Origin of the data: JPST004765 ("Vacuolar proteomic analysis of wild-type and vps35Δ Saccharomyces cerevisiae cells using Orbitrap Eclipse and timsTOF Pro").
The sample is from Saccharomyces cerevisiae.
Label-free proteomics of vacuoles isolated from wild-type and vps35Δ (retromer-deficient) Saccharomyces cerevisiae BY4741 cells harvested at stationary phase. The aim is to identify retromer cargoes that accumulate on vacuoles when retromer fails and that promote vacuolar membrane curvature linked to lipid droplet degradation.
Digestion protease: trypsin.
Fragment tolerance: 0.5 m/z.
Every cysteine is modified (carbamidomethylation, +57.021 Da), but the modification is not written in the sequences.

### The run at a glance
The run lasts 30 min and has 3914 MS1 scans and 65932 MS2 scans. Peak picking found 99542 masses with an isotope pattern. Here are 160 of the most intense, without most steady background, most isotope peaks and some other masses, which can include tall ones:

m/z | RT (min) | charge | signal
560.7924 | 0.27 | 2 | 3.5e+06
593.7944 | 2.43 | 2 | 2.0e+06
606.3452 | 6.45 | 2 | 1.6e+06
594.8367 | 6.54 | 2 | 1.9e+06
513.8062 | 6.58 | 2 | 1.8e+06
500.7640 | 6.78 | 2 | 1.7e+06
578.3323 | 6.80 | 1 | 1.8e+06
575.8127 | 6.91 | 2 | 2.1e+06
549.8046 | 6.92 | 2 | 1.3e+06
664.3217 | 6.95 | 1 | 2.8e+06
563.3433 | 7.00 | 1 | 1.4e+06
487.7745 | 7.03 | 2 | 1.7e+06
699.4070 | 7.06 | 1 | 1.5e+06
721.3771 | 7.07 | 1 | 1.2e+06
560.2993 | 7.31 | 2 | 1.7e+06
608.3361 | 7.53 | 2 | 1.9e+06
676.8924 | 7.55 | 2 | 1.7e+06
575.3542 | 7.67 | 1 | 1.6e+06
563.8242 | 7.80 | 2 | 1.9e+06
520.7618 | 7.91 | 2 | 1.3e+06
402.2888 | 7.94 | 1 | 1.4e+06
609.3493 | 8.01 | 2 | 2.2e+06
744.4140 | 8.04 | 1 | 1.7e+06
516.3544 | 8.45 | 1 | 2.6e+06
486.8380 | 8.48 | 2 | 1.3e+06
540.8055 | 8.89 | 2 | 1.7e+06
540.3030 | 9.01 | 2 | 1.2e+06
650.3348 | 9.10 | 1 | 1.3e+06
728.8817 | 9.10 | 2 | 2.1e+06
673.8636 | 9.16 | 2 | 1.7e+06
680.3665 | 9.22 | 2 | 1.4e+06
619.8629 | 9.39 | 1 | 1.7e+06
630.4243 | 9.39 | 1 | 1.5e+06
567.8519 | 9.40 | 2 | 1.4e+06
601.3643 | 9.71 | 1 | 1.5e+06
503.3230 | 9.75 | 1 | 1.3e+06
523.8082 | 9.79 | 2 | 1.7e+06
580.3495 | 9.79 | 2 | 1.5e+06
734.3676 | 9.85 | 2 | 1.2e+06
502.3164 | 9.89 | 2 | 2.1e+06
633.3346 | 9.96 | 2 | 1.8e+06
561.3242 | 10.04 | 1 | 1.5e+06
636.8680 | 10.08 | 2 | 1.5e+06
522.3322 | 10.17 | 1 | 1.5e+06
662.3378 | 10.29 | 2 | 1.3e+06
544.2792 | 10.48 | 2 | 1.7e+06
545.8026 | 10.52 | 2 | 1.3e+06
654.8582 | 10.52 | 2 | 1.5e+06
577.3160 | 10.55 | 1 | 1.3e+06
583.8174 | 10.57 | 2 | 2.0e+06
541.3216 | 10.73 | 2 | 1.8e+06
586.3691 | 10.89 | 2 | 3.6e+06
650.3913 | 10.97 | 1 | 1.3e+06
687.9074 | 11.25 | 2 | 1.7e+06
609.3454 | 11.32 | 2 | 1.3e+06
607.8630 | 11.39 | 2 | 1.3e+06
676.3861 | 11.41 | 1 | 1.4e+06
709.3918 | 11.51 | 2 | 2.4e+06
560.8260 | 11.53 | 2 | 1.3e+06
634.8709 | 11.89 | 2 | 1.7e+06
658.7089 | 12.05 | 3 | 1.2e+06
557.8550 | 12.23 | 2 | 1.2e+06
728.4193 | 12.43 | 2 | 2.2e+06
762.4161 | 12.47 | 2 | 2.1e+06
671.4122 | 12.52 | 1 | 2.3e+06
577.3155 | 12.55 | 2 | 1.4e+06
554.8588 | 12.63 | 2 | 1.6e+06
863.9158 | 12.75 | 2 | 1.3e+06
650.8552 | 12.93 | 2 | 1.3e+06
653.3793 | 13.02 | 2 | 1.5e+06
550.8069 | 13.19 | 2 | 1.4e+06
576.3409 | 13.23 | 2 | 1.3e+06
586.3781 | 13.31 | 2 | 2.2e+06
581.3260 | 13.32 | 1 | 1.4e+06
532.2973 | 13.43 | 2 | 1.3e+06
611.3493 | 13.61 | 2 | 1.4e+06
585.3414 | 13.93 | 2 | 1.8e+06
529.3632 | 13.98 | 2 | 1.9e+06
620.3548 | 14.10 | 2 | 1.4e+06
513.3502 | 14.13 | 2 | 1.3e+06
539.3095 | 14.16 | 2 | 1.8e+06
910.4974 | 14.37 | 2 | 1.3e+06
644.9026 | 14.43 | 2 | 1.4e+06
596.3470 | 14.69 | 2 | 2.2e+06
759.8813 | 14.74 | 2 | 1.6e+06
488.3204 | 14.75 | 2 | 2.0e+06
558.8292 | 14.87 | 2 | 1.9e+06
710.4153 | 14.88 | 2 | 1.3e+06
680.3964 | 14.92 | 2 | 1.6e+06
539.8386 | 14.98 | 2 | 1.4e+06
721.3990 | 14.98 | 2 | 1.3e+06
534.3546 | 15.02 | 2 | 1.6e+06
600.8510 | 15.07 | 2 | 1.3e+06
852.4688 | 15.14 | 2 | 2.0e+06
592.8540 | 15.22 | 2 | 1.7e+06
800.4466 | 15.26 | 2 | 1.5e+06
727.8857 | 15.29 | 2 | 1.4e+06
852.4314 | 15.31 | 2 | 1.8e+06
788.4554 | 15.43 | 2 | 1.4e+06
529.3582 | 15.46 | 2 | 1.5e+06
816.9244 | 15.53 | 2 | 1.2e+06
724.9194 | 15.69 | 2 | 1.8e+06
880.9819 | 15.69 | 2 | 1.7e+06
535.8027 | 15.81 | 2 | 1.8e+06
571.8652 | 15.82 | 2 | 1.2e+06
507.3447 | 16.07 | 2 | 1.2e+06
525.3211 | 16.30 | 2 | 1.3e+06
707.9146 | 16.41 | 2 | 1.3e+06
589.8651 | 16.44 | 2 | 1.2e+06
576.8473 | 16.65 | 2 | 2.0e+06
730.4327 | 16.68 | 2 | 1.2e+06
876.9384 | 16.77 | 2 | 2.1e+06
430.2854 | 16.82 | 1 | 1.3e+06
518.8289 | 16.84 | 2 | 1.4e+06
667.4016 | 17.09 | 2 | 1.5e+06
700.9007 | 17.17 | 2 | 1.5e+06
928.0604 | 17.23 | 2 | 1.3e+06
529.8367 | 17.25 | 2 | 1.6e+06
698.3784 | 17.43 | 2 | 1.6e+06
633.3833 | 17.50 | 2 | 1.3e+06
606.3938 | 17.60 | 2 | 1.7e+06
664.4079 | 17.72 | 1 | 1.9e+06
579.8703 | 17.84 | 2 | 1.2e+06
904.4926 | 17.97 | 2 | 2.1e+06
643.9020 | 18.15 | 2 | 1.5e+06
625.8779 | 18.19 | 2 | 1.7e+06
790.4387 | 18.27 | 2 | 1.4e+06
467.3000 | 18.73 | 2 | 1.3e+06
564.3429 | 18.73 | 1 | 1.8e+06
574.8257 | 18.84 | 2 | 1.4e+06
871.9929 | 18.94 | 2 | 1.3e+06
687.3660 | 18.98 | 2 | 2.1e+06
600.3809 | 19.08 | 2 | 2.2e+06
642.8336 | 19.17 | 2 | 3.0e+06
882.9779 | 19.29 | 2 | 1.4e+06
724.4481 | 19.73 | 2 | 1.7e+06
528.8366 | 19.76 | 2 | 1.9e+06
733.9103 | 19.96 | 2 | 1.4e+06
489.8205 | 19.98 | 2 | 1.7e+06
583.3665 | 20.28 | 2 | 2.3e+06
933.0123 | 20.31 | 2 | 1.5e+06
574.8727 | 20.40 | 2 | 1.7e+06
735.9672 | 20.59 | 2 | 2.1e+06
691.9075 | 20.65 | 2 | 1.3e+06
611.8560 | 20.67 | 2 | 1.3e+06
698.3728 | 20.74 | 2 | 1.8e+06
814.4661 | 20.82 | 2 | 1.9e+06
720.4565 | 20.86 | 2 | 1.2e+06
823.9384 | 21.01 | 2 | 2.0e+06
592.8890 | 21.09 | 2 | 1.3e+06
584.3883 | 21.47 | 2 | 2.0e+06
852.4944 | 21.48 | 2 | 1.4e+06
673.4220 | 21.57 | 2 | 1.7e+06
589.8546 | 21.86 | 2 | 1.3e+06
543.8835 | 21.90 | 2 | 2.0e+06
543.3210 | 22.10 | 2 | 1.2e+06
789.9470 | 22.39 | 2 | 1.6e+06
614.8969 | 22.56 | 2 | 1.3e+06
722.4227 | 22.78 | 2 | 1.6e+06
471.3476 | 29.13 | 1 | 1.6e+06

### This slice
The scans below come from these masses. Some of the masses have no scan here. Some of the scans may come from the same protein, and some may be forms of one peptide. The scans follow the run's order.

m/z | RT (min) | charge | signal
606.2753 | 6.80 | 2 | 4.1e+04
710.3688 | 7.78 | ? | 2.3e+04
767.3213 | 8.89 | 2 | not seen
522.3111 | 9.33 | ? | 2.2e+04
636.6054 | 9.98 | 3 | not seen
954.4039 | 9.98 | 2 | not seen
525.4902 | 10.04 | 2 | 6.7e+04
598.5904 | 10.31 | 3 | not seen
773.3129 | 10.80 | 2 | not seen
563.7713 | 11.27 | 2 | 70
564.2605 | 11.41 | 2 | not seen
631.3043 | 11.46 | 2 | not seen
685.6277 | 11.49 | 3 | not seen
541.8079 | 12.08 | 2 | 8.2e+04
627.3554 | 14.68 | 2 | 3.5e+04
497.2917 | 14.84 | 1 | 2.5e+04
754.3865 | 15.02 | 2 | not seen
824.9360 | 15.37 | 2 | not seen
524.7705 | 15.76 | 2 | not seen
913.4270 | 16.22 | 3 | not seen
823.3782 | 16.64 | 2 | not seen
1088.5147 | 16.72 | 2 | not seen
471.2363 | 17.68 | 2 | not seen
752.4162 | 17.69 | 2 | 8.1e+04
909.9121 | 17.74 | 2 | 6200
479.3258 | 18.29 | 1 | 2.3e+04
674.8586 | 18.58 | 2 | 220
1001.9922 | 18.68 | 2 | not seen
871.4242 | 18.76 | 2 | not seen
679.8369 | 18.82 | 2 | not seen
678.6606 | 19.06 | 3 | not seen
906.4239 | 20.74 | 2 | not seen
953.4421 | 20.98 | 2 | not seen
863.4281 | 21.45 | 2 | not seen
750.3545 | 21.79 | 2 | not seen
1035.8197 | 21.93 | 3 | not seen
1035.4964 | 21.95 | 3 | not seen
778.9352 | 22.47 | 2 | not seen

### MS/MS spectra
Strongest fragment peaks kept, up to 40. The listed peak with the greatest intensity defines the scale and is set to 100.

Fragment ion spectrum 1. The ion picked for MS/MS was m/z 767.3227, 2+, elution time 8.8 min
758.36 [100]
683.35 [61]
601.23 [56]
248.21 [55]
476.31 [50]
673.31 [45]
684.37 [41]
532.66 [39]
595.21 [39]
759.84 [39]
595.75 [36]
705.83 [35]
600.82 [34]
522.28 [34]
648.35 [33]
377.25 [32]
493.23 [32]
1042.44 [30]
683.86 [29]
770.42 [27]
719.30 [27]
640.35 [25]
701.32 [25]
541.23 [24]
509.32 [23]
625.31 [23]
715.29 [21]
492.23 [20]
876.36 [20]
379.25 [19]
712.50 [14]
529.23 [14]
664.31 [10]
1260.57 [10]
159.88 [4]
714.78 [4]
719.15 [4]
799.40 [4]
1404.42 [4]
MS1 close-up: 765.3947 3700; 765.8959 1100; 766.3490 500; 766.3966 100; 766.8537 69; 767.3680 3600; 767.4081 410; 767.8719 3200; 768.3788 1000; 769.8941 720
Labelled peaks:
377.25 → y3+
476.31 → y4+
799.40 → y6+
1042.44 → y9+
673.31 → y12++
492.23 → b5+
664.31 → b7+
714.78 → y13-H2O++
248.21 → y2+ or a3+
758.36 → precursor-H2O++
Peptide: STSDTDGACYVETK (firm)
Protein: Phospholipid-transporting ATPase DNF1 (DNF1, P32660)

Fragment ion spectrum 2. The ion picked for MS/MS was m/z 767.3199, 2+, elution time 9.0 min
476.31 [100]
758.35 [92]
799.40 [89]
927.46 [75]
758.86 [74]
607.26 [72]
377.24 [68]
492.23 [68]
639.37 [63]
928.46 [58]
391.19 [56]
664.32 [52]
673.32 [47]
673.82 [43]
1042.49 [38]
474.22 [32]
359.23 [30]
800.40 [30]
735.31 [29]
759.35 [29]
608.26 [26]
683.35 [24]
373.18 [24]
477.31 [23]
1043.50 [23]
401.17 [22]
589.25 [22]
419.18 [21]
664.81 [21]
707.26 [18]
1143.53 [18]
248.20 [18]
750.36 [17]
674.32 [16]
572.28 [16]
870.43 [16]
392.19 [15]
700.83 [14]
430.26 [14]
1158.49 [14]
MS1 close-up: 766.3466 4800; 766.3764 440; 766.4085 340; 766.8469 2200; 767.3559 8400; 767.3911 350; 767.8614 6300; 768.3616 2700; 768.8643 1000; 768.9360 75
Same precursor as scan 1 and at about the same time. Recurring here: that scan's b5+, b7+, y3+, y4+, y6+, y9+ and y12++.
Labelled peaks:
377.24 → y3+
476.31 → y4+
639.37 → y5+
799.40 → y6+
870.43 → y7+
927.46 → y8+
1042.49 → y9+
1143.53 → y10+
572.28 → y10++
673.32 → y12++
391.19 → b4+
492.23 → b5+
607.26 → b6+
664.32 → b7+
735.31 → b8+
359.23 → y3-H2O+
373.18 → b4-H2O+
474.22 → b5-H2O+
589.25 → b6-H2O+
248.20 → y2+ or a3+
758.35 → precursor-H2O++
392.19 → b4+ isotope
477.31 → y4+ isotope
608.26 → b6+ isotope
800.40 → y6+ isotope
1043.50 → y9+ isotope
Peptide: STSDTDGACYVETK (firm)
Protein: Phospholipid-transporting ATPase DNF1 (DNF1, P32660)

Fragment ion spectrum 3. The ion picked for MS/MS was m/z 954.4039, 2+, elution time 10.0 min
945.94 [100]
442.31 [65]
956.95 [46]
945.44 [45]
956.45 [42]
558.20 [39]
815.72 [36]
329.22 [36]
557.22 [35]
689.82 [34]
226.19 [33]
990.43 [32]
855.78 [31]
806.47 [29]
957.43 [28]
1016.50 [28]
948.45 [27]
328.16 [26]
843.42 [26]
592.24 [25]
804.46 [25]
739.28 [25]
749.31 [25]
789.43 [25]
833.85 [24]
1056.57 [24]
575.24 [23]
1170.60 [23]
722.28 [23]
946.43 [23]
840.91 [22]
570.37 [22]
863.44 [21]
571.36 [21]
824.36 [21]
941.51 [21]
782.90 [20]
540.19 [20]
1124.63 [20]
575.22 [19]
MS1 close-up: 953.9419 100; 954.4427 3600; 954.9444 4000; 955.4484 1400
Labelled peaks:
442.31 → y4+
570.37 → y5+
804.46 → y7+
941.51 → y8+
1170.60 → y10+
575.24 → b5+
226.19 → y2-H2O+
557.22 → b5-H2O+
558.20 → b5-NH3+
328.16 → b3-NH3+ or y3-NH3+
945.44 → precursor-H2O++
Peptide: NDDTEYDNHSFQPTPK (good)
Protein: Phospholipid-transporting ATPase DNF1 (DNF1, P32660)

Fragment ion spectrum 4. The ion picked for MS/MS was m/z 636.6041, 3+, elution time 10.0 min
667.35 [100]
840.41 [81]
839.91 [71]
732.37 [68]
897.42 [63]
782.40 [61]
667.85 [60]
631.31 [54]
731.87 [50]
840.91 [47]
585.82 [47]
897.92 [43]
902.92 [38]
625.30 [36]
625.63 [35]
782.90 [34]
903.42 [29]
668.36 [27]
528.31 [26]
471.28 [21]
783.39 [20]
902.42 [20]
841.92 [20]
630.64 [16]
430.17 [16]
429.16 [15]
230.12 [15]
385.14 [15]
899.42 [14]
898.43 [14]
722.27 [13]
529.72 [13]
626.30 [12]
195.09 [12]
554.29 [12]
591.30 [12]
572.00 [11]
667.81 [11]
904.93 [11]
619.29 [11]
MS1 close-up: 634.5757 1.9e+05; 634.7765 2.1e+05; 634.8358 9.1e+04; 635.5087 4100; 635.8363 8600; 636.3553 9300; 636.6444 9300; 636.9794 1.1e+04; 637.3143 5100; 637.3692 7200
Labelled peaks:
471.28 → y8++
528.31 → y9++
585.82 → y10++
667.35 → y11++
731.87 → y12++
839.91 → y14++
897.42 → y15++
230.12 → b2+
429.16 → b4-NH3+
782.40 → y13++ or b13++
630.64 → precursor-H2O+++
Peptide: NDDTEYDNHSFQPTPK (firm)
Protein: Phospholipid-transporting ATPase DNF1 (DNF1, P32660)

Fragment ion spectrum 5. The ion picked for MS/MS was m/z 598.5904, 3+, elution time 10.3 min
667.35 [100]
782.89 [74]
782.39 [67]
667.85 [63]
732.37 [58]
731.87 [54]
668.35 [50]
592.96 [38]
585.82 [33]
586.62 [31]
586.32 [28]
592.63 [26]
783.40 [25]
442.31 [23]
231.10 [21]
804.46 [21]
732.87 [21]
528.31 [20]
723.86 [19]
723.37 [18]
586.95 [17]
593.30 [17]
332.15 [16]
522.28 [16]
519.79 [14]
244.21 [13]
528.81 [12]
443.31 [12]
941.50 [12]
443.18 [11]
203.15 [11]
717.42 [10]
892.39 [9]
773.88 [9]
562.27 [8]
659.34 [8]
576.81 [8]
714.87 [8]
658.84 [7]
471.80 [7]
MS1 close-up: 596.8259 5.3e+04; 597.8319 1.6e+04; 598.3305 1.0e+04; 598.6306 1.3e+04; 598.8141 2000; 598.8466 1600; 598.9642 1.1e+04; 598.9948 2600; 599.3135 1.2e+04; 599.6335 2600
Relative to scan 4, the neutral mass is about 114.04 Da lighter. Shared peaks include that scan's y9++, y10++, y11++ and y12++. Moved by the same mass, divided by the ion's charge: scan 4's y14++ to 782.39 (y13++ here).
Labelled peaks:
244.21 → y2+
442.31 → y4+
717.42 → y6+
804.46 → y7+
941.50 → y8+
528.31 → y9++
585.82 → y10++
667.35 → y11++
731.87 → y12++
782.39 → y13++
522.28 → y13+++
231.10 → b2+
332.15 → b3+
576.81 → y10-H2O++
203.15 → a2+
592.96 → precursor-H2O+++
Peptide: DDTEYDNHSFQPTPK (firm)
Protein: Phospholipid-transporting ATPase DNF1 (DNF1, P32660)

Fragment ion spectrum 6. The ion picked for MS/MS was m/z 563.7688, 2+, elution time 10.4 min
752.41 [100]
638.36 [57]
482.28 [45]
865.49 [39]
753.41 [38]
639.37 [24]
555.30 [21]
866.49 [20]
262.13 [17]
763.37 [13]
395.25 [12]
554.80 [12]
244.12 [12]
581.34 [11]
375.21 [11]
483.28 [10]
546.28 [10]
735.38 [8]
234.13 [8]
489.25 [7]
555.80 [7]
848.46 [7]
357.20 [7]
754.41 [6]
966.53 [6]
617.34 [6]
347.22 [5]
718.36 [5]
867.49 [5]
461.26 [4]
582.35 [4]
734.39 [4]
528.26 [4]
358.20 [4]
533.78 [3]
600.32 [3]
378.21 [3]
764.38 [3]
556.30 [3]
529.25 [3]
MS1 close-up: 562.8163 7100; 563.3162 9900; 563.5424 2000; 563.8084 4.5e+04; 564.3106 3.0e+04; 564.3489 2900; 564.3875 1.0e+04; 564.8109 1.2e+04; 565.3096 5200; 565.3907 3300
Labelled peaks:
395.25 → y3+
482.28 → y4+
581.34 → y5+
638.36 → y6+
752.41 → y7+
865.49 → y8+
966.53 → y9+
262.13 → b2+
375.21 → b3+
489.25 → b4+
546.28 → b5+
378.21 → y3-NH3+
734.39 → y7-H2O+
735.38 → y7-NH3+
848.46 → y8-NH3+
244.12 → b2-H2O+
357.20 → b3-H2O+
528.26 → b5-H2O+
234.13 → a2+
347.22 → a3+
461.26 → a4+
617.34 → a6+
554.80 → precursor-H2O++
483.28 → y4+ isotope
582.35 → y5+ isotope
639.37 → y6+ isotope
753.41 → y7+ isotope
866.49 → y8+ isotope
Peptide: CTINGVSYGR (firm)
Protein: Phospholipid-transporting ATPase DNF1 (DNF1, P32660) (or a close relative)

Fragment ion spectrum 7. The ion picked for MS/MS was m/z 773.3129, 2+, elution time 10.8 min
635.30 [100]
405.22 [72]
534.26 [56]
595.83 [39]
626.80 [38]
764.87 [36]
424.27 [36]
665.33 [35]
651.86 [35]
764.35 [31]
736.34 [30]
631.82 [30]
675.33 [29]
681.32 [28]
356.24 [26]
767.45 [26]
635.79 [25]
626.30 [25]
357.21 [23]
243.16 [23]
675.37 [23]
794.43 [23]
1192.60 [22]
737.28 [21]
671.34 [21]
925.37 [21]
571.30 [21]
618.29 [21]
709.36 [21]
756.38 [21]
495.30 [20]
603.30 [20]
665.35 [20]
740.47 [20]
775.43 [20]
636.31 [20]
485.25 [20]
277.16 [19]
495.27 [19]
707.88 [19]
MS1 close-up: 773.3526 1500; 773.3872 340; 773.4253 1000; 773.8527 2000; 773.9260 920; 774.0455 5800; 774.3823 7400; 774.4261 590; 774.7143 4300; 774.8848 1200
Labelled peaks:
736.34 → y6+
571.30 → y9++
635.30 → y10++
277.16 → b2+
681.32 → b5+
925.37 → b7+
603.30 → y5-H2O+
424.27 → y7-H2O++
626.30 → y10-H2O++
405.22 → y3+ or b3+
534.26 → y4+ or b4+
764.35 → precursor-H2O++
Peptide: FEQEFEDSEEEK (firm)
Protein: Ubiquitin carboxyl-terminal hydrolase 1 (UBP1, P25037)

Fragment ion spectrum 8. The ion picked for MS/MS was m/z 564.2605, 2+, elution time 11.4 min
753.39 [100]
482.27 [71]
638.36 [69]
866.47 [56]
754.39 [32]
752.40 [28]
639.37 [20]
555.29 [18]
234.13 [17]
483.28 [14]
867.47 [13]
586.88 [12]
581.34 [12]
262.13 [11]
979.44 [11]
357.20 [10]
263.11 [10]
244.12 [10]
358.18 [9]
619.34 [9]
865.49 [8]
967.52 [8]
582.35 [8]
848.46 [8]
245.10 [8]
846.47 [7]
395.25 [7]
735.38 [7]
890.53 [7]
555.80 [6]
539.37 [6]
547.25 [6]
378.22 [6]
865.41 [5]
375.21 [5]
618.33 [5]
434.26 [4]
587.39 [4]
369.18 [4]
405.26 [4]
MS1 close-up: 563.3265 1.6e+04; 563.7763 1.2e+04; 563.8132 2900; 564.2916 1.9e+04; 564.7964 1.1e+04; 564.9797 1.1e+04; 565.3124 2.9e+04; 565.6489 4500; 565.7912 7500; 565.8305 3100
Compared with scan 6, this peptide measures about 0.98 Da heavier. Shared peaks include scan 6's b2+, b3+, y3+, y4+, y5+ and y6+.
Labelled peaks:
395.25 → y3+
482.27 → y4+
581.34 → y5+
638.36 → y6+
753.39 → y7+
866.47 → y8+
967.52 → y9+
262.13 → b2+
375.21 → b3+
547.25 → b5+
378.22 → y3-NH3+
735.38 → y7-H2O+
848.46 → y8-H2O+
244.12 → b2-H2O+
357.20 → b3-H2O+
234.13 → a2+
618.33 → a6+
555.29 → precursor-H2O++
483.28 → y4+ isotope
639.37 → y6+ isotope
754.39 → y7+ isotope
867.47 → y8+ isotope
Peptide: CTIN(+0.98)GVSYGR (firm)
Protein: Phospholipid-transporting ATPase DNF1 (DNF1, P32660) (or a close relative)

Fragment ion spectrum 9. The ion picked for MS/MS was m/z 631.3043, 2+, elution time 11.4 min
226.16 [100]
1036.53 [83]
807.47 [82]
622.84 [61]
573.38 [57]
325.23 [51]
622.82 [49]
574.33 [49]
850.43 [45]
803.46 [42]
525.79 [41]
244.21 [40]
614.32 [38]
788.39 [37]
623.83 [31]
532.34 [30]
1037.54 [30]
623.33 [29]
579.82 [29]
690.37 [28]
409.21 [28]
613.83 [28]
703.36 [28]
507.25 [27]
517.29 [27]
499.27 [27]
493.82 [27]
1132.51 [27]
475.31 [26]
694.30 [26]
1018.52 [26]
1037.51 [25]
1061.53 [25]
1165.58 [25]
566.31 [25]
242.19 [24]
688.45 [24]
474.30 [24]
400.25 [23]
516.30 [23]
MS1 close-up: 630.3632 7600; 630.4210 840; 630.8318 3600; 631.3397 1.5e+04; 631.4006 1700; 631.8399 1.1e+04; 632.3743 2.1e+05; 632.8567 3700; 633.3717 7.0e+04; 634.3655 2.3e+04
Labelled peaks:
244.21 → y2+
474.30 → y4+
703.36 → y6+
850.43 → y7+
1036.53 → y9+
226.16 → b2+
325.23 → b3+
788.39 → b7+
1018.52 → b9+
1037.51 → y9+ isotope
Peptide: PQVSFNDETPK (firm)
Protein: Phospholipid-transporting ATPase DNF1 (DNF1, P32660)

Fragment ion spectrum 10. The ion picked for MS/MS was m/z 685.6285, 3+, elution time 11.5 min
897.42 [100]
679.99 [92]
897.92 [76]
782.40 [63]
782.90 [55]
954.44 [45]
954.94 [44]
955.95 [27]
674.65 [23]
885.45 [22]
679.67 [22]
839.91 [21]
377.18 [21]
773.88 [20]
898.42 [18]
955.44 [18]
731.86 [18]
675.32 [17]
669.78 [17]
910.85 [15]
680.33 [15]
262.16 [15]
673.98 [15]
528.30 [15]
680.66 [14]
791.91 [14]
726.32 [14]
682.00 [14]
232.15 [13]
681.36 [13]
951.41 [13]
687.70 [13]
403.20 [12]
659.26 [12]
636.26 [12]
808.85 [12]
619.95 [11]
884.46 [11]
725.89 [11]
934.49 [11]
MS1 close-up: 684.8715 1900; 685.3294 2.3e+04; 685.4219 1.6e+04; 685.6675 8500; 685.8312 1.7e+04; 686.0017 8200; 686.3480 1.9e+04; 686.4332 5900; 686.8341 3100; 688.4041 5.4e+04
Relative to scan 4, the neutral mass is about 147.07 Da heavier. Recurring here: scan 4's y9++, y12++, y14++ and y15++. Moved by the same mass: scan 4's b2+ to 377.18 (b3+ here).
Labelled peaks:
528.30 → y9++
731.86 → y12++
782.40 → y13++
839.91 → y14++
897.42 → y15++
954.44 → y16++
262.16 → b2+
377.18 → b3+
885.45 → b7+
669.78 → b11++
679.99 → precursor-H2O+++
Peptide: FNDDTEYDNHSFQPTPK (firm)
Protein: Phospholipid-transporting ATPase DNF1 (DNF1, P32660)

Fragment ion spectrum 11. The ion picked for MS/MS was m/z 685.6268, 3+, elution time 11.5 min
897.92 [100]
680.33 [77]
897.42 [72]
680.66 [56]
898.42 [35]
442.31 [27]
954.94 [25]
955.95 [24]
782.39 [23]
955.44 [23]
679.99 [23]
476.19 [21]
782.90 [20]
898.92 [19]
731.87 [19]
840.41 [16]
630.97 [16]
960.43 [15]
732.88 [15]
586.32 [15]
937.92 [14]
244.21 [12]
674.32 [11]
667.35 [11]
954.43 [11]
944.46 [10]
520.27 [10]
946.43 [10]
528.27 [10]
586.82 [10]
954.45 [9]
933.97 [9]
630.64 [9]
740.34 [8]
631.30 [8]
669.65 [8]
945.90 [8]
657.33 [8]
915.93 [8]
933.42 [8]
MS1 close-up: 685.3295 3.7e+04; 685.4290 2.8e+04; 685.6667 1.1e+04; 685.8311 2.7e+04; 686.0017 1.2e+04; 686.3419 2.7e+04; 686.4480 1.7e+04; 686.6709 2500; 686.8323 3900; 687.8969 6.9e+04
The same precursor as scan 10 and at about the same time. Recurring here: that scan's b11++, y9++, y12++, y13++, y15++ and y16++.
Labelled peaks:
244.21 → y2+
442.31 → y4+
528.27 → y9++
667.35 → y11++
731.87 → y12++
782.39 → y13++
897.42 → y15++
954.43 → y16++
669.65 → b11++
679.99 → precursor-H2O+++
Peptide: FNDDTEYDNHSFQPTPK (firm)
Protein: Phospholipid-transporting ATPase DNF1 (DNF1, P32660)

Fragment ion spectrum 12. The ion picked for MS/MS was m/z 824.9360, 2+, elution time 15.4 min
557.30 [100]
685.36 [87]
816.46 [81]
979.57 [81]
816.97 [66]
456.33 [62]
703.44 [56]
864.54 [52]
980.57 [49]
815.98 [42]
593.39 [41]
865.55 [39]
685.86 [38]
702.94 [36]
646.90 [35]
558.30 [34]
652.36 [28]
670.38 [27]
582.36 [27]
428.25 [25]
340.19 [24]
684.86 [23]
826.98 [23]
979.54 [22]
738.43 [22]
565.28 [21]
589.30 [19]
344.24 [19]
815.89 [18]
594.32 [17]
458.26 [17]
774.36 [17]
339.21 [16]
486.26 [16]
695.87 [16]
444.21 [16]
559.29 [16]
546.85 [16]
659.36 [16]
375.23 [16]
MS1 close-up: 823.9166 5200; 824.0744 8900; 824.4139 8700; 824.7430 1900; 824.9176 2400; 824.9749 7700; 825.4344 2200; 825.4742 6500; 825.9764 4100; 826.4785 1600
Labelled peaks:
456.33 → y4+
593.39 → y5+
864.54 → y8+
979.57 → y9+
546.85 → y10++
582.36 → y11++
702.94 → y13++
486.26 → b4+
557.30 → b5+
670.38 → b6+
340.19 → b3-H2O+
652.36 → b6-H2O+
458.26 → a4+
815.98 → precursor-H2O++
558.30 → b5+ isotope
594.32 → y5+ isotope
980.57 → y9+ isotope
Peptide: EDLQALN(+0.98)GITHPAIR (good)
Protein: Dephospho-CoA kinase CAB5 (CAB5, Q03941)

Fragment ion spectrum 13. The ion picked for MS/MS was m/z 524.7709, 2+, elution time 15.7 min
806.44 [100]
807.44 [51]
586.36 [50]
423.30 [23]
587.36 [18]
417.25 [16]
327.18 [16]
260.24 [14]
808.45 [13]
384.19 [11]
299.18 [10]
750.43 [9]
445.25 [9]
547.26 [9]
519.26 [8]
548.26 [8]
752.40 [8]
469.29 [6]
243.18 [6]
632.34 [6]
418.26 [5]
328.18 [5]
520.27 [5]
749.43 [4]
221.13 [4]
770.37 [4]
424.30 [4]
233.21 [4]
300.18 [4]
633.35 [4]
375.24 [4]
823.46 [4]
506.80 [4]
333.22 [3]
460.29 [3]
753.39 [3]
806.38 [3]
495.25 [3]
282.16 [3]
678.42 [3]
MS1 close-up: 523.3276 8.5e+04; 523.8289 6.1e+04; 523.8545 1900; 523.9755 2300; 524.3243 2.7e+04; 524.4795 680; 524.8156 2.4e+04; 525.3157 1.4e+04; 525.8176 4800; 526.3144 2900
Labelled peaks:
260.24 → y2+
423.30 → y3+
586.36 → y4+
749.43 → y5+
375.24 → y5++
806.44 → y6+
460.29 → y7++
300.18 → b3+
282.16 → b3-H2O+
445.25 → b4-H2O+
424.30 → y3+ isotope
587.36 → y4+ isotope
807.44 → y6+ isotope
Peptide: EIGYYYLK (firm)
Protein: Dephospho-CoA kinase CAB5 (CAB5, Q03941)

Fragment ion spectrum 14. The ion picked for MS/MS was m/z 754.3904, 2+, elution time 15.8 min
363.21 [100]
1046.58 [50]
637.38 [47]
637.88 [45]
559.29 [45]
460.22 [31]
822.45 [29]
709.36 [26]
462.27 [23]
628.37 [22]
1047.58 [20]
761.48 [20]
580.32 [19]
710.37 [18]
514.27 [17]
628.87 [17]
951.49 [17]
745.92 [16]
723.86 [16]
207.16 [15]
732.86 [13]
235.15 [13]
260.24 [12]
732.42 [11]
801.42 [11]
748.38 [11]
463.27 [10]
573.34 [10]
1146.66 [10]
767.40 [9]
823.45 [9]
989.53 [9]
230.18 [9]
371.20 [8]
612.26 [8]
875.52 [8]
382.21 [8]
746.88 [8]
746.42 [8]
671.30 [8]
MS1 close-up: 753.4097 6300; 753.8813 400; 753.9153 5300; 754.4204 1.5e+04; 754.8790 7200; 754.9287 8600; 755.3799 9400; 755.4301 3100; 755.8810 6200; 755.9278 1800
Labelled peaks:
260.24 → y2+
559.29 → y5+
761.48 → y7+
875.52 → y8+
989.53 → y9+
1046.58 → y10+
573.34 → y11++
637.38 → y12++
235.15 → b2+
363.21 → b3+
462.27 → b4+
207.16 → a2+
628.37 → y6-H2O+ or y12-H2O++
1047.58 → y10+ isotope
Peptide: SFQVGNNDSSVILK (firm)
Protein: U3 small nucleolar RNA-associated protein 8 (UTP8, P53276)

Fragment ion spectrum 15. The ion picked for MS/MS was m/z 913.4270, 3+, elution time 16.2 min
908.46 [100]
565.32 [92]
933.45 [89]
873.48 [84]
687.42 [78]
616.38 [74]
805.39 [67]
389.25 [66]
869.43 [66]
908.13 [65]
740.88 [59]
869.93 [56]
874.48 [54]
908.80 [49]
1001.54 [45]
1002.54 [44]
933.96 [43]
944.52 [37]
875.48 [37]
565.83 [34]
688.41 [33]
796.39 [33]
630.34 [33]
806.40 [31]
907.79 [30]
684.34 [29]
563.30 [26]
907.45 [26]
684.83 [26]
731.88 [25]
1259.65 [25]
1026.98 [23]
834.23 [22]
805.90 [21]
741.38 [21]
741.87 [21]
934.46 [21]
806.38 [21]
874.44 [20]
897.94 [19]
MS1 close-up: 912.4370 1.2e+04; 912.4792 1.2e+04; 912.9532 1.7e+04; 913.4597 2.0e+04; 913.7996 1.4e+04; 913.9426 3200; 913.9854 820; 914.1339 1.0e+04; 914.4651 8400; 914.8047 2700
Labelled peaks:
389.25 → y3+
616.38 → y5+
687.42 → y6+
873.48 → y8+
944.52 → y9+
1001.54 → y10+
565.32 → y11++
563.30 → b5+
684.34 → b12++
740.88 → b13++
805.39 → b14++
869.43 → b15++
897.94 → b16++
933.45 → b17++
731.88 → b13-H2O++
907.79 → precursor-H2O+++
688.41 → y6+ isotope
874.44 → y8+ isotope
Peptide: ADYGRPSLDYDNLEQGAGEANIVDR (good)
Protein: Phospholipid-transporting ATPase DNF1 (DNF1, P32660)

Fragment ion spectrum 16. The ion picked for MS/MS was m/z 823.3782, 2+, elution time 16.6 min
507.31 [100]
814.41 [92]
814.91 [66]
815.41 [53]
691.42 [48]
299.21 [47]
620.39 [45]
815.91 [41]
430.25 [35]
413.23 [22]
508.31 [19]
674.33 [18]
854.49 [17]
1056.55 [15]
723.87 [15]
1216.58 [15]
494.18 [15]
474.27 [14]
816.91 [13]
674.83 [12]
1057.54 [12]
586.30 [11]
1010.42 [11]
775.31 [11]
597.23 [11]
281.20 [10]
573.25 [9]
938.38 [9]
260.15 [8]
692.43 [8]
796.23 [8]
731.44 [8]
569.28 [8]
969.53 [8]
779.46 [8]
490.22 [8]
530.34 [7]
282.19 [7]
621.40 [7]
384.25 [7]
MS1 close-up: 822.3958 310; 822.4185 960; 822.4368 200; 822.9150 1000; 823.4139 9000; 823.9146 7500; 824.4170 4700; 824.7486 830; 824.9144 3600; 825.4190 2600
Labelled peaks:
507.31 → y4+
620.39 → y5+
691.42 → y6+
854.49 → y7+
969.53 → y8+
1056.55 → y9+
1216.58 → y10+
723.87 → y12++
299.21 → b3+
430.25 → b4+
490.22 → y4-NH3+
281.20 → b3-H2O+
413.23 → b4-NH3+
573.25 → b5-NH3+
775.31 → b7-NH3+
938.38 → b8-NH3+
674.33 → y11++ or y6-NH3+
814.41 → precursor-H2O++
508.31 → y4+ isotope
621.40 → y5+ isotope
692.43 → y6+ isotope
1057.54 → y9+ isotope
Peptide: QAVMCSDYAIGQFR (firm)
Protein: Phospholipid-transporting ATPase DNF1 (DNF1, P32660) (or a close relative)

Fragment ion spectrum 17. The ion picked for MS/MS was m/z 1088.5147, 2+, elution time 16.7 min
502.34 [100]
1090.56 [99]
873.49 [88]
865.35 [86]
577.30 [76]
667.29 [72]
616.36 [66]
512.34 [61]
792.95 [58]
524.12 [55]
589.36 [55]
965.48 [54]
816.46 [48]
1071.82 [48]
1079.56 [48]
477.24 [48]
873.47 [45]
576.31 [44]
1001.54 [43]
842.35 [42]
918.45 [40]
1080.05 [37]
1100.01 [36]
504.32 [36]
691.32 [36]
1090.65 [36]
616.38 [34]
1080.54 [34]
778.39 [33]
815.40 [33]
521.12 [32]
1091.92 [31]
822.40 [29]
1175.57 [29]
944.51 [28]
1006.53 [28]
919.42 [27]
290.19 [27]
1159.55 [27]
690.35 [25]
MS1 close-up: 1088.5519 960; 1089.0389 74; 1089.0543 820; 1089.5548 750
Relative to scan 15, this peptide measures about 562.24 Da lighter. Shared peaks include scan 15's y5+, y8+, y9+ and y10+.
Labelled peaks:
290.19 → y2+
502.34 → y4+
616.36 → y5+
816.46 → y7+
873.49 → y8+
944.51 → y9+
1001.54 → y10+
576.31 → b5+
691.32 → b6+
918.45 → b8+
1175.57 → b10+
1079.56 → precursor-H2O++
919.42 → b8+ isotope
Peptide: PSLDYDNLEQGAGEANIVDR (firm)
Protein: Phospholipid-transporting ATPase DNF1 (DNF1, P32660)

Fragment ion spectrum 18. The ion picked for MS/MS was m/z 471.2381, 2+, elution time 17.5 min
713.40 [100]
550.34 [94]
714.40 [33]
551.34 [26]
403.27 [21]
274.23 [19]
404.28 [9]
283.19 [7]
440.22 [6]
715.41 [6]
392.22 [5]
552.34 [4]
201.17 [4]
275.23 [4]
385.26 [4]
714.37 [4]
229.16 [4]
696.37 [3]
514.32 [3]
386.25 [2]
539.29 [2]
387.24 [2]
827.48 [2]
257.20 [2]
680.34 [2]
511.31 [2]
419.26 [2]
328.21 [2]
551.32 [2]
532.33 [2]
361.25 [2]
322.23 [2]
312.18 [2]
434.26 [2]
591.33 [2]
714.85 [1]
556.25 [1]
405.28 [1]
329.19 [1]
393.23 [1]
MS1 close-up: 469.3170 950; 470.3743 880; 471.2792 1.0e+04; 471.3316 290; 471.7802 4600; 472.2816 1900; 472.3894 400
Labelled peaks:
274.23 → y2+
403.27 → y3+
550.34 → y4+
713.40 → y5+
229.16 → b2+
392.22 → b3+
539.29 → b4+
257.20 → y2-NH3+
385.26 → y3-H2O+
696.37 → y5-NH3+
201.17 → a2+
511.31 → a4+
393.23 → b3+ isotope
551.32 → y4+ isotope
714.37 → y5+ isotope
Peptide: DLYFEVR (firm)
Protein: Choline-phosphate cytidylyltransferase (PCT1, P13259)

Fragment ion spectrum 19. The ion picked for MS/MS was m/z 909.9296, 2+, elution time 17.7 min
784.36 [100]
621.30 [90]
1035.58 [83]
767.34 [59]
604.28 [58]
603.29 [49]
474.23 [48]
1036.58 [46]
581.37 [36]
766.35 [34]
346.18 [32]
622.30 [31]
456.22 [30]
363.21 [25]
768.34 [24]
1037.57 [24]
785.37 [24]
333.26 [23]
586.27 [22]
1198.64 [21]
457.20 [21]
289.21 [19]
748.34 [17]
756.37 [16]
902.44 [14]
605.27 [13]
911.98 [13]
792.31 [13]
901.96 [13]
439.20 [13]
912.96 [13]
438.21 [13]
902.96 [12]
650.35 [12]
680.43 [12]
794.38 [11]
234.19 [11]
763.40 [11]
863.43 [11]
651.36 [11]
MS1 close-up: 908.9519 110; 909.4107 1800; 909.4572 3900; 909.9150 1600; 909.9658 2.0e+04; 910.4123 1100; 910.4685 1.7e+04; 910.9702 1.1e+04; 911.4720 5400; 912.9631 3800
Labelled peaks:
234.19 → y2+
333.26 → y3+
581.37 → y5+
680.43 → y6+
1035.58 → y9+
1198.64 → y10+
346.18 → b4+
474.23 → b5+
621.30 → b6+
784.36 → b7+
456.22 → b5-H2O+
603.29 → b6-H2O+
604.28 → b6-NH3+
766.35 → b7-H2O+
767.34 → b7-NH3+
863.43 → b8-H2O+
756.37 → a7+
605.27 → b6-NH3+ isotope
622.30 → b6+ isotope
768.34 → b7-NH3+ isotope
785.37 → b7+ isotope
1036.58 → y9+ isotope
Peptide: SGNSQFYPEEVTFVSK (firm)
Protein: Phospholipid-transporting ATPase DNF1 (DNF1, P32660)

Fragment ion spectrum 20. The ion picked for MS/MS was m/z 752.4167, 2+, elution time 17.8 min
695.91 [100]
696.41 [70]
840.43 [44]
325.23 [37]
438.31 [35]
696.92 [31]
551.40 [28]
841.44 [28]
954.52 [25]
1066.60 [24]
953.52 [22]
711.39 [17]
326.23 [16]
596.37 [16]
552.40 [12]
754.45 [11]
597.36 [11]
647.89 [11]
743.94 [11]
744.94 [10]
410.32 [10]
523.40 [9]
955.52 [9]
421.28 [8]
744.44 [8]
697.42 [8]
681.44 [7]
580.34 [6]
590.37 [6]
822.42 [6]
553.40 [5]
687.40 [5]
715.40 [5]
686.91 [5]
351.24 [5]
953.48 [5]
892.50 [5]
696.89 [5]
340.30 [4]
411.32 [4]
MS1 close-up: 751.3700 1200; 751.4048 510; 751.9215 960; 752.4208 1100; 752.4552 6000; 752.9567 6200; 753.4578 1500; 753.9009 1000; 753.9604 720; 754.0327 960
Labelled peaks:
596.37 → y5+
711.39 → y6+
840.43 → y7+
953.52 → y8+
1066.60 → y9+
590.37 → y10++
695.91 → y12++
325.23 → b3+
438.31 → b4+
551.40 → b5+
822.42 → y7-H2O+
686.91 → y12-H2O++
421.28 → b4-NH3+
410.32 → a4+
523.40 → a5+
552.40 → b5+ isotope
841.44 → y7+ isotope
Peptide: IPNLLLEDGHLNR (firm)
Protein: Dephospho-CoA kinase CAB5 (CAB5, Q03941)

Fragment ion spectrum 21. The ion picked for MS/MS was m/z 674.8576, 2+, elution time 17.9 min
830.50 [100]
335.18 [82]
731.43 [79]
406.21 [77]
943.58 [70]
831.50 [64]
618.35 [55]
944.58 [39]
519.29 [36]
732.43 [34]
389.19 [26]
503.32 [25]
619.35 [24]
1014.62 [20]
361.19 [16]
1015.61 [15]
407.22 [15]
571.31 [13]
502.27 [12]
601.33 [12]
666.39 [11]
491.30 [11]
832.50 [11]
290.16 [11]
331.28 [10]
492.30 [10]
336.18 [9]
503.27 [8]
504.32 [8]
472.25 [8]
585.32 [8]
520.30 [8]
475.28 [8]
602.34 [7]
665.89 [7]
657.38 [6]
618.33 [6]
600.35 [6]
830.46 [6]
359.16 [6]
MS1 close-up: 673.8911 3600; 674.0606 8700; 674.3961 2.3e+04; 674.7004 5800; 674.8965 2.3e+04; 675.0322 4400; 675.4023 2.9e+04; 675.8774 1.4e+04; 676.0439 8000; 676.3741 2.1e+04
Labelled peaks:
331.28 → y3+
503.32 → y5+
618.35 → y6+
731.43 → y7+
830.50 → y8+
943.58 → y9+
472.25 → y9++
1014.62 → y10+
335.18 → b3+
406.21 → b4+
519.29 → b5+
389.19 → b4-NH3+
502.27 → b5-NH3+
491.30 → a5+
601.33 → b6-NH3+ or y6-NH3+
665.89 → precursor-H2O++
407.22 → b4+ isotope
504.32 → y5+ isotope
520.30 → b5+ isotope
619.35 → y6+ isotope
732.43 → y7+ isotope
831.50 → y8+ isotope
944.58 → y9+ isotope
1015.61 → y10+ isotope
Peptide: GNYAIVIDGDALK (firm)
Protein: Phospholipid-transporting ATPase DNF1 (DNF1, P32660)

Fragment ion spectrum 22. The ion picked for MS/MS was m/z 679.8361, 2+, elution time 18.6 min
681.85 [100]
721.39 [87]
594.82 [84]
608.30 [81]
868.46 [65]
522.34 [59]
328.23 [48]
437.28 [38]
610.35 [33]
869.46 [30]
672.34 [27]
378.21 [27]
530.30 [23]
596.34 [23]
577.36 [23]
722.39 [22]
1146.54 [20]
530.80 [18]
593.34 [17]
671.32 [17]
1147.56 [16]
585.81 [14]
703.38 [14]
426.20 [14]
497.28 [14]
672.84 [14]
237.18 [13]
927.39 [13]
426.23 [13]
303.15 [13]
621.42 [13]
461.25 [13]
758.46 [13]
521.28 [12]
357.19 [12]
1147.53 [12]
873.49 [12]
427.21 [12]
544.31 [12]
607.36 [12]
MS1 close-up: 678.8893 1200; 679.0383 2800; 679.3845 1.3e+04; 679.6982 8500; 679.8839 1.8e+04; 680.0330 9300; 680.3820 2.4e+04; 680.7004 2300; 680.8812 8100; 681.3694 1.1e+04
Labelled peaks:
521.28 → y4+
608.30 → y5+
721.39 → y6+
868.46 → y7+
1146.54 → y9+
328.23 → b3+
703.38 → y6-H2O+
722.39 → y6+ isotope
869.46 → y7+ isotope
1147.53 → y9+ isotope
Peptide: LVDYFISNEMK (firm)
Protein: Transcription factor MBP1 (MBP1, P39678)

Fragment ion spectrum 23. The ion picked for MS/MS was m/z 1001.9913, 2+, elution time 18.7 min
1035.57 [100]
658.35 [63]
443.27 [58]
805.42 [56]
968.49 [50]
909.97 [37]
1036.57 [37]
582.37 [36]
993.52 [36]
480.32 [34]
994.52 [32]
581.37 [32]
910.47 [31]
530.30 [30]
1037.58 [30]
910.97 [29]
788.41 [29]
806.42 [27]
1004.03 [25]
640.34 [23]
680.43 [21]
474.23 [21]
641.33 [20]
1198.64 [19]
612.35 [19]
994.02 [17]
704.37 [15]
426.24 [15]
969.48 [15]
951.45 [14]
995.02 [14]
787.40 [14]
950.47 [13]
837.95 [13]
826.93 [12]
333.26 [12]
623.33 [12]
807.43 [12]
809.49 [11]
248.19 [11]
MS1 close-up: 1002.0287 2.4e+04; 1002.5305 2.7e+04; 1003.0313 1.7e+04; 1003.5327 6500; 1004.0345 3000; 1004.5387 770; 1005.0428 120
Compared with scan 19, this peptide measures about 184.12 Da heavier. Shared peaks include that scan's y3+, y5+, y6+, y9+ and y10+. Moved by the same mass: scan 19's b4+ to 530.30 (b6+ here), b5+ to 658.35 (b7+ here), b6+ to 805.42 (b8+ here), b7+ to 968.49 (b9+ here).
Labelled peaks:
333.26 → y3+
480.32 → y4+
581.37 → y5+
680.43 → y6+
809.49 → y7+
1035.57 → y9+
1198.64 → y10+
837.95 → y14++
909.97 → y16++
443.27 → b5+
530.30 → b6+
658.35 → b7+
805.42 → b8+
968.49 → b9+
426.24 → b5-NH3+
640.34 → b7-H2O+
787.40 → b8-H2O+
788.41 → b8-NH3+
950.47 → b9-H2O+
951.45 → b9-NH3+
806.42 → b8+ isotope
969.48 → b9+ isotope
1036.57 → y9+ isotope
Peptide: ALSGNSQFYPEEVTFVSK (firm)
Protein: Phospholipid-transporting ATPase DNF1 (DNF1, P32660)

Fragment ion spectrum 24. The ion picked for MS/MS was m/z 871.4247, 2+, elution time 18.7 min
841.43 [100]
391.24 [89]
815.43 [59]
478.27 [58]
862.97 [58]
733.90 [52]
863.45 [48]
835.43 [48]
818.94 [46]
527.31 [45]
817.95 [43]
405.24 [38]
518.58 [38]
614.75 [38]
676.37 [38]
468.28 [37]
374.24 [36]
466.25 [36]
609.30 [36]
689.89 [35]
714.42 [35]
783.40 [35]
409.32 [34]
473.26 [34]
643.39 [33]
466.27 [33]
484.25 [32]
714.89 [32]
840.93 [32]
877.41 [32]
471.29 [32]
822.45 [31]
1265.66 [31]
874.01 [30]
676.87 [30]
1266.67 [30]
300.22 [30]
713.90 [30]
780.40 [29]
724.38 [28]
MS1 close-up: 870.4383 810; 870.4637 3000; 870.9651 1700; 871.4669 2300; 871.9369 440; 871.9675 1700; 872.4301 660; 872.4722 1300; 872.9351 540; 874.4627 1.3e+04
Labelled peaks:
405.24 → y3+
676.37 → y11++
391.24 → b3+
478.27 → b4+
724.38 → y12-H2O++
374.24 → b3-NH3+
Peptide: IYNSPFQLNM(+15.99)LEEK (good)
Protein: Transmembrane 9 superfamily member 2 (TMN2, Q04562)

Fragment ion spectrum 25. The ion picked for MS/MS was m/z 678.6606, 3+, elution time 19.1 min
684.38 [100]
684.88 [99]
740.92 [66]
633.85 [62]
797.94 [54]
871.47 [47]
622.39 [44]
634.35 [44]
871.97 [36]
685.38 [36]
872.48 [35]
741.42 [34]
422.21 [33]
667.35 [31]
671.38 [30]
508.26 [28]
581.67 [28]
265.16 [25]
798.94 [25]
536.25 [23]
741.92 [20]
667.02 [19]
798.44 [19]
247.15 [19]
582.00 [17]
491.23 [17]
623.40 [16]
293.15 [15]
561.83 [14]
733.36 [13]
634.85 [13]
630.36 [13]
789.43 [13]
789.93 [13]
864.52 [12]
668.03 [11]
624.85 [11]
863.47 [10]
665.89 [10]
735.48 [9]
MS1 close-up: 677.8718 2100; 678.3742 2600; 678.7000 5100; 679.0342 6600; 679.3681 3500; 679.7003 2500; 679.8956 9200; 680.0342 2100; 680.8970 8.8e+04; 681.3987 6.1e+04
Labelled peaks:
622.39 → y5+
735.48 → y6+
864.52 → y7+
561.83 → y9++
633.85 → y11++
684.38 → y12++
740.92 → y13++
797.94 → y14++
871.47 → y15++
581.67 → y15+++
293.15 → b2+
667.35 → b5+
422.21 → b3-H2O+
536.25 → b4-H2O+
265.16 → a2+
623.40 → y5+ isotope
Peptide: EYFNLTGSEEEIFEAKK (firm)
Protein: Phospholipid-transporting ATPase DNF1 (DNF1, P32660)

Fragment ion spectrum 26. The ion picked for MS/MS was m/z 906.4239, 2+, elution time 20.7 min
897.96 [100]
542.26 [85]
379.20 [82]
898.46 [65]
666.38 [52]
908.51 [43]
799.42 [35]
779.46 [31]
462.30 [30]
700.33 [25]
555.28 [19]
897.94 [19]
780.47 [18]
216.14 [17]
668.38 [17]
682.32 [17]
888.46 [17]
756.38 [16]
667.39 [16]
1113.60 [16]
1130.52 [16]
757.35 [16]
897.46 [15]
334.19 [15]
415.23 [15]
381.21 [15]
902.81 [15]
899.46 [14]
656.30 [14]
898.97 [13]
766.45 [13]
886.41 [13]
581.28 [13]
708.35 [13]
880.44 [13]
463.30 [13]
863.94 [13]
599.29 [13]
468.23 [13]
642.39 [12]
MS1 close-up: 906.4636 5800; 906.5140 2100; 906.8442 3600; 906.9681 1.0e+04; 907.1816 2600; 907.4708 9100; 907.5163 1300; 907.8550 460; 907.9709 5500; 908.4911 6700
Labelled peaks:
462.30 → y4+
666.38 → y6+
779.46 → y7+
908.51 → y8+
216.14 → b2+
379.20 → b3+
542.26 → b4+
599.29 → b5+
700.33 → b6+
757.35 → b7+
581.28 → b5-H2O+
682.32 → b6-H2O+
886.41 → b8-H2O+
897.46 → precursor-H2O++
463.30 → y4+ isotope
667.39 → y6+ isotope
780.47 → y7+ isotope
Peptide: TNYYGTGFELGFTDVK (firm)
Protein: Transmembrane 9 superfamily member 2 (TMN2, Q04562)

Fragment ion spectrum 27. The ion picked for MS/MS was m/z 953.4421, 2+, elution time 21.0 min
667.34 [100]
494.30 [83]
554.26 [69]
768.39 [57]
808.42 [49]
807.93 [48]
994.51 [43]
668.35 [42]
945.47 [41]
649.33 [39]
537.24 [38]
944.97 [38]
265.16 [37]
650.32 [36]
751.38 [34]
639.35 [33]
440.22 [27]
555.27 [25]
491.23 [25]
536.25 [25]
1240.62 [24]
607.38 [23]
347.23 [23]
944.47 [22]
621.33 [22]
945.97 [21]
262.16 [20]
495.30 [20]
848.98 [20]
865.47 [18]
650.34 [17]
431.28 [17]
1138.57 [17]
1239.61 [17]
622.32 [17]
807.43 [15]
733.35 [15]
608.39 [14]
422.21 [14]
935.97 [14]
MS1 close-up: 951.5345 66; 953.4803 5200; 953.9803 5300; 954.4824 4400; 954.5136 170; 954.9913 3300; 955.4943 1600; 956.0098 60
Against scan 25, the neutral mass is about 128.09 Da lighter. Recurring here: scan 25's b5+. Moved by the same mass: that scan's y5+ to 494.30 (y4+ here), y6+ to 607.38 (y5+ here).
Labelled peaks:
347.23 → y3+
494.30 → y4+
607.38 → y5+
865.47 → y7+
994.51 → y8+
1138.57 → y10+
1239.61 → y11+
440.22 → b3+
554.26 → b4+
667.34 → b5+
768.39 → b6+
422.21 → b3-H2O+
536.25 → b4-H2O+
537.24 → b4-NH3+
649.33 → b5-H2O+
751.38 → b6-NH3+
807.43 → b7-H2O+
808.42 → b7-NH3+
265.16 → a2+
639.35 → a5+
944.47 → precursor-H2O++
495.30 → y4+ isotope
555.27 → b4+ isotope
668.35 → b5+ isotope
Peptide: EYFNLTGSEEEIFEAK (firm)
Protein: Phospholipid-transporting ATPase DNF1 (DNF1, P32660)

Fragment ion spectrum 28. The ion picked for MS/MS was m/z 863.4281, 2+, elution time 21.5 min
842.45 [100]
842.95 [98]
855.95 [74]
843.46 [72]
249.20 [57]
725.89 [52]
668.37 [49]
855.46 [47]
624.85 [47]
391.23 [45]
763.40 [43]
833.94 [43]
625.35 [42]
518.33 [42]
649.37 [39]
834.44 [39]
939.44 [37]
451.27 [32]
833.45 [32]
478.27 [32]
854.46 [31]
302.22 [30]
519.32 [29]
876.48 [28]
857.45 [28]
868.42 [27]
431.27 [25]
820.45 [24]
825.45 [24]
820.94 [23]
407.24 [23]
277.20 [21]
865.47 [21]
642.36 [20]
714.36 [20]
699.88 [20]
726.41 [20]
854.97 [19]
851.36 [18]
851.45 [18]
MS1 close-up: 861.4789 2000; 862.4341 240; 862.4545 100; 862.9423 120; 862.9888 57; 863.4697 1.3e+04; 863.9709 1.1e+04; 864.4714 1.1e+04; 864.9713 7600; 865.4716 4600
Against scan 24, the neutral mass is about 15.99 Da lighter. Recurring here: that scan's b3+ and b4+. Shifted by that mass, divided by the ion's charge: that scan's y11++ to 668.37.
Labelled peaks:
518.33 → y4+
649.37 → y5+
763.40 → y6+
876.48 → y7+
624.85 → y10++
668.37 → y11++
277.20 → b2+
391.23 → b3+
478.27 → b4+
249.20 → a2+
854.46 → precursor-H2O++
Peptide: IYNSPFQLNMLEEK (firm)
Protein: Transmembrane 9 superfamily member 2 (TMN2, Q04562)

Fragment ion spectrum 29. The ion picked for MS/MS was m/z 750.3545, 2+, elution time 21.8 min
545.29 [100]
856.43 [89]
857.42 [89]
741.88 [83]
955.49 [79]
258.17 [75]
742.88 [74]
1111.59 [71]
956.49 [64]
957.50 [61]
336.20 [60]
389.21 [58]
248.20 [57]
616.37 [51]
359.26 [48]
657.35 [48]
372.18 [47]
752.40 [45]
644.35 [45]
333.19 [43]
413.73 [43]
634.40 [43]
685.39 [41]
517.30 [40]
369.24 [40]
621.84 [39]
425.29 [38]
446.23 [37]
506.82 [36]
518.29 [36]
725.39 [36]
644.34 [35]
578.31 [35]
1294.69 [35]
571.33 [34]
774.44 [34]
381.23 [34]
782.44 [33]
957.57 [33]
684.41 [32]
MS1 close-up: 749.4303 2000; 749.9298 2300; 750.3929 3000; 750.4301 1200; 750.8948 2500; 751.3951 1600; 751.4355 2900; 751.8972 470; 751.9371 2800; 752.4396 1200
Labelled peaks:
248.20 → y2+
578.31 → y6+
725.39 → y7+
856.43 → y8+
955.49 → y9+
1111.59 → y11+
621.84 → y12++
657.35 → y13++
258.17 → b2+
389.21 → b3+
446.23 → b4+
545.29 → b5+
644.35 → b6+
517.30 → a5+
616.37 → a6+
Peptide: WAMGVVMFTGGDTK (firm)
Protein: Phospholipid-transporting ATPase DNF1 (DNF1, P32660)

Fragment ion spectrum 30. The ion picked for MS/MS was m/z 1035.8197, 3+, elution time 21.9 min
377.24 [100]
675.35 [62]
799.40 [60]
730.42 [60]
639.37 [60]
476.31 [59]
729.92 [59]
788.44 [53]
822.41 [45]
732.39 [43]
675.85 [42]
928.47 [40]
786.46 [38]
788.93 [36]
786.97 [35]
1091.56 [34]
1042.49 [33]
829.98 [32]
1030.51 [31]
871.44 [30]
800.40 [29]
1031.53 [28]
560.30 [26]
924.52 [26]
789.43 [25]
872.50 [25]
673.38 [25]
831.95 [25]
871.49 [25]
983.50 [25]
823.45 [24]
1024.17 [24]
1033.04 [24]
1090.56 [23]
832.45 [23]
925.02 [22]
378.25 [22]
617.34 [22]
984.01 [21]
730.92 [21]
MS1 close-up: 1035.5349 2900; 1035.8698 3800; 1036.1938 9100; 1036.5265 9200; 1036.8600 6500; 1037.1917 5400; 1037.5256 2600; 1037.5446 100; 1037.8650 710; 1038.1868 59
Labelled peaks:
377.24 → y3+
476.31 → y4+
639.37 → y5+
799.40 → y6+
1042.49 → y9+
673.38 → y12++
617.34 → b11++
730.42 → b13++
786.97 → b14++
924.52 → b17++
871.49 → y16-H2O++
378.25 → y3+ isotope
800.40 → y6+ isotope
Peptide: IHN(+0.98)NDEIPADIILLSTSDTDGACYVETK (speculative) or IHNN(+0.98)DEIPADIILLSTSDTDGACYVETK (speculative) or VHNNNEIPADMILLSTSDVDGACYVETK (speculative)
Protein: Phospholipid-transporting ATPase DNF1 (DNF1, P32660), if the peptide is right

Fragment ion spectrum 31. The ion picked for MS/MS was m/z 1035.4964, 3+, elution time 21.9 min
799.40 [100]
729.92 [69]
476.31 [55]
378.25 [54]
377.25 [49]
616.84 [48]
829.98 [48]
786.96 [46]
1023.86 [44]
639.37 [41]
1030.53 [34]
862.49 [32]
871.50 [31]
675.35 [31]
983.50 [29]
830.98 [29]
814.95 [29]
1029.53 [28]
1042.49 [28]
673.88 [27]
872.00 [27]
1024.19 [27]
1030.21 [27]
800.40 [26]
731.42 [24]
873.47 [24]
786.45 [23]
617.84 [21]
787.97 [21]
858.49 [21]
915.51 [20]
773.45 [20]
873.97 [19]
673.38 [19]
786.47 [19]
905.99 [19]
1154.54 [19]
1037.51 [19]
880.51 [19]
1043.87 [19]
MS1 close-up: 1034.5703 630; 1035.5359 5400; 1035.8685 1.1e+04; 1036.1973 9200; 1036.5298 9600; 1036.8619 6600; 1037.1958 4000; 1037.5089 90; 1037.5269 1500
Against scan 1, the neutral mass is about 1570.84 Da heavier. The peaks in common include scan 1's y3+, y4+, y6+ and y9+.
Labelled peaks:
377.25 → y3+
476.31 → y4+
639.37 → y5+
799.40 → y6+
1042.49 → y9+
616.84 → b11++
729.92 → b13++
786.45 → b14++
829.98 → b15++
814.95 → y15-H2O++
673.38 → b12++ or y12++
871.50 → b16-H2O++ or y16-H2O++
880.51 → b16++ or y16++
1029.53 → precursor-H2O+++
800.40 → y6+ isotope
Peptide: IHNNDEIPADIILLSTSDTDGACYVETK (good)
Protein: Phospholipid-transporting ATPase DNF1 (DNF1, P32660)

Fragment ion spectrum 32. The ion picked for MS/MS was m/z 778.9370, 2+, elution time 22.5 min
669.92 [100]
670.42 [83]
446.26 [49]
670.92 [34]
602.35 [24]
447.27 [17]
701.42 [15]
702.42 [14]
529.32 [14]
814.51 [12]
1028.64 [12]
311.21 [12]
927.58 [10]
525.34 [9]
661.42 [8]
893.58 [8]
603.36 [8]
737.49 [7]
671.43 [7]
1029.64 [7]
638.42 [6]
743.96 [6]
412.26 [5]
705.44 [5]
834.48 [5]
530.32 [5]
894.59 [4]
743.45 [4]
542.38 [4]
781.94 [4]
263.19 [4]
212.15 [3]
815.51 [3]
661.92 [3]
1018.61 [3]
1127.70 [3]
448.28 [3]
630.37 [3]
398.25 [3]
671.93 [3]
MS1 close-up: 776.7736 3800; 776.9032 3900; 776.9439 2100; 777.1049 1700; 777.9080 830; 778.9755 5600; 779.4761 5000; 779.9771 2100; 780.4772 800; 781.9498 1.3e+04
Labelled peaks:
446.26 → y4+
602.35 → y6+
701.42 → y7+
814.51 → y8+
927.58 → y9+
1028.64 → y10+
1127.70 → y11+
669.92 → y13++
529.32 → b5+
630.37 → b6+
743.45 → b7+
412.26 → b4-H2O+
447.27 → y4+ isotope
530.32 → b5+ isotope
603.36 → y6+ isotope
815.51 → y8+ isotope
1029.64 → y10+ isotope
Peptide: AFPNVTLIVGVPSDK (firm)
Protein: Choline-phosphate cytidylyltransferase (PCT1, P13259)

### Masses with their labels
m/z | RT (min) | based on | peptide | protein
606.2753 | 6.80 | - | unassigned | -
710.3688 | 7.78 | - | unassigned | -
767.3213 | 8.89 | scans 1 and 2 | STSDTDGACYVETK | DNF1
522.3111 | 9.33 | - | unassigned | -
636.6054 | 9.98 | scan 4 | NDDTEYDNHSFQPTPK | DNF1
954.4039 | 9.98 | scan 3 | NDDTEYDNHSFQPTPK | DNF1
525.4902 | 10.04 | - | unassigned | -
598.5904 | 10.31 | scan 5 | DDTEYDNHSFQPTPK | DNF1
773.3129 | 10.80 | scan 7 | FEQEFEDSEEEK | UBP1
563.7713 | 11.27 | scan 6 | CTINGVSYGR | DNF1 (or a close relative)
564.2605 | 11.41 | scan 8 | CTIN(+0.98)GVSYGR | DNF1 (or a close relative)
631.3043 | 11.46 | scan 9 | PQVSFNDETPK | DNF1
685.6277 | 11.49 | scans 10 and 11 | FNDDTEYDNHSFQPTPK | DNF1
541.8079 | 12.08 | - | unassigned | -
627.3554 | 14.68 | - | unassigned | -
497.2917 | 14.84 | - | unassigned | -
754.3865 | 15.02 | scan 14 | SFQVGNNDSSVILK | UTP8
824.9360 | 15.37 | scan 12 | EDLQALN(+0.98)GITHPAIR | CAB5
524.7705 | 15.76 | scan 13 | EIGYYYLK | CAB5
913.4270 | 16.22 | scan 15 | ADYGRPSLDYDNLEQGAGEANIVDR | DNF1
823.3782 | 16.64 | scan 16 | QAVMCSDYAIGQFR | DNF1 (or a close relative)
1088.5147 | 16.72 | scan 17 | PSLDYDNLEQGAGEANIVDR | DNF1
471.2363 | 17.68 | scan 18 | DLYFEVR | PCT1
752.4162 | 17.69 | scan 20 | IPNLLLEDGHLNR | CAB5
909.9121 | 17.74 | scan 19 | SGNSQFYPEEVTFVSK | DNF1
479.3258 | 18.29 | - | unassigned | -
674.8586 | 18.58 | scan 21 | GNYAIVIDGDALK | DNF1
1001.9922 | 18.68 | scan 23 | ALSGNSQFYPEEVTFVSK | DNF1
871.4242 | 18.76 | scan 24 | IYNSPFQLNM(+15.99)LEEK | TMN2
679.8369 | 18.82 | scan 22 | LVDYFISNEMK | MBP1
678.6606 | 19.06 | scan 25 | EYFNLTGSEEEIFEAKK | DNF1
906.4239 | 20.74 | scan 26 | TNYYGTGFELGFTDVK | TMN2
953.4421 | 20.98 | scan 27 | EYFNLTGSEEEIFEAK | DNF1
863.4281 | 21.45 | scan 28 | IYNSPFQLNMLEEK | TMN2
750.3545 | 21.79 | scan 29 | WAMGVVMFTGGDTK | DNF1
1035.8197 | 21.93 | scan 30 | IHN(+0.98)NDEIPADIILLSTSDTDGACYVETK (only a guess) | DNF1, if the peptide is right
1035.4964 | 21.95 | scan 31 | IHNNDEIPADIILLSTSDTDGACYVETK | DNF1
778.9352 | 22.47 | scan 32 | AFPNVTLIVGVPSDK | PCT1

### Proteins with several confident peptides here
- Scans 1, 2, 3, 4, 5, 6, 8, 9, 10, 11, 15, 16, 17, 19, 21, 23, 25, 27, 29 and 31: 16 peptides of Phospholipid-transporting ATPase DNF1 (DNF1, P32660). These scans cover residues 50-60, 71-87, 359-383, 409-436, 517-530, 682-691, 732-749, 1043-1059, 1066-1078 and 1154-1167 of its 1571 residues. 2 of the peptides could also come from a close relative. Scan 30 may belong here too.
- Scans 12, 13 and 20: 3 peptides of Dephospho-CoA kinase CAB5 (CAB5, Q03941). These scans cover residues 58-70, 82-96 and 102-109 of its 241 residues.
- Scans 18 and 32: 2 peptides of Choline-phosphate cytidylyltransferase (PCT1, P13259). These scans cover residues 129-143 and 293-299 of its 424 residues.
- Scans 24, 26 and 28: 2 peptides of Transmembrane 9 superfamily member 2 (TMN2, Q04562). These scans cover residues 100-113 and 161-176 of its 672 residues.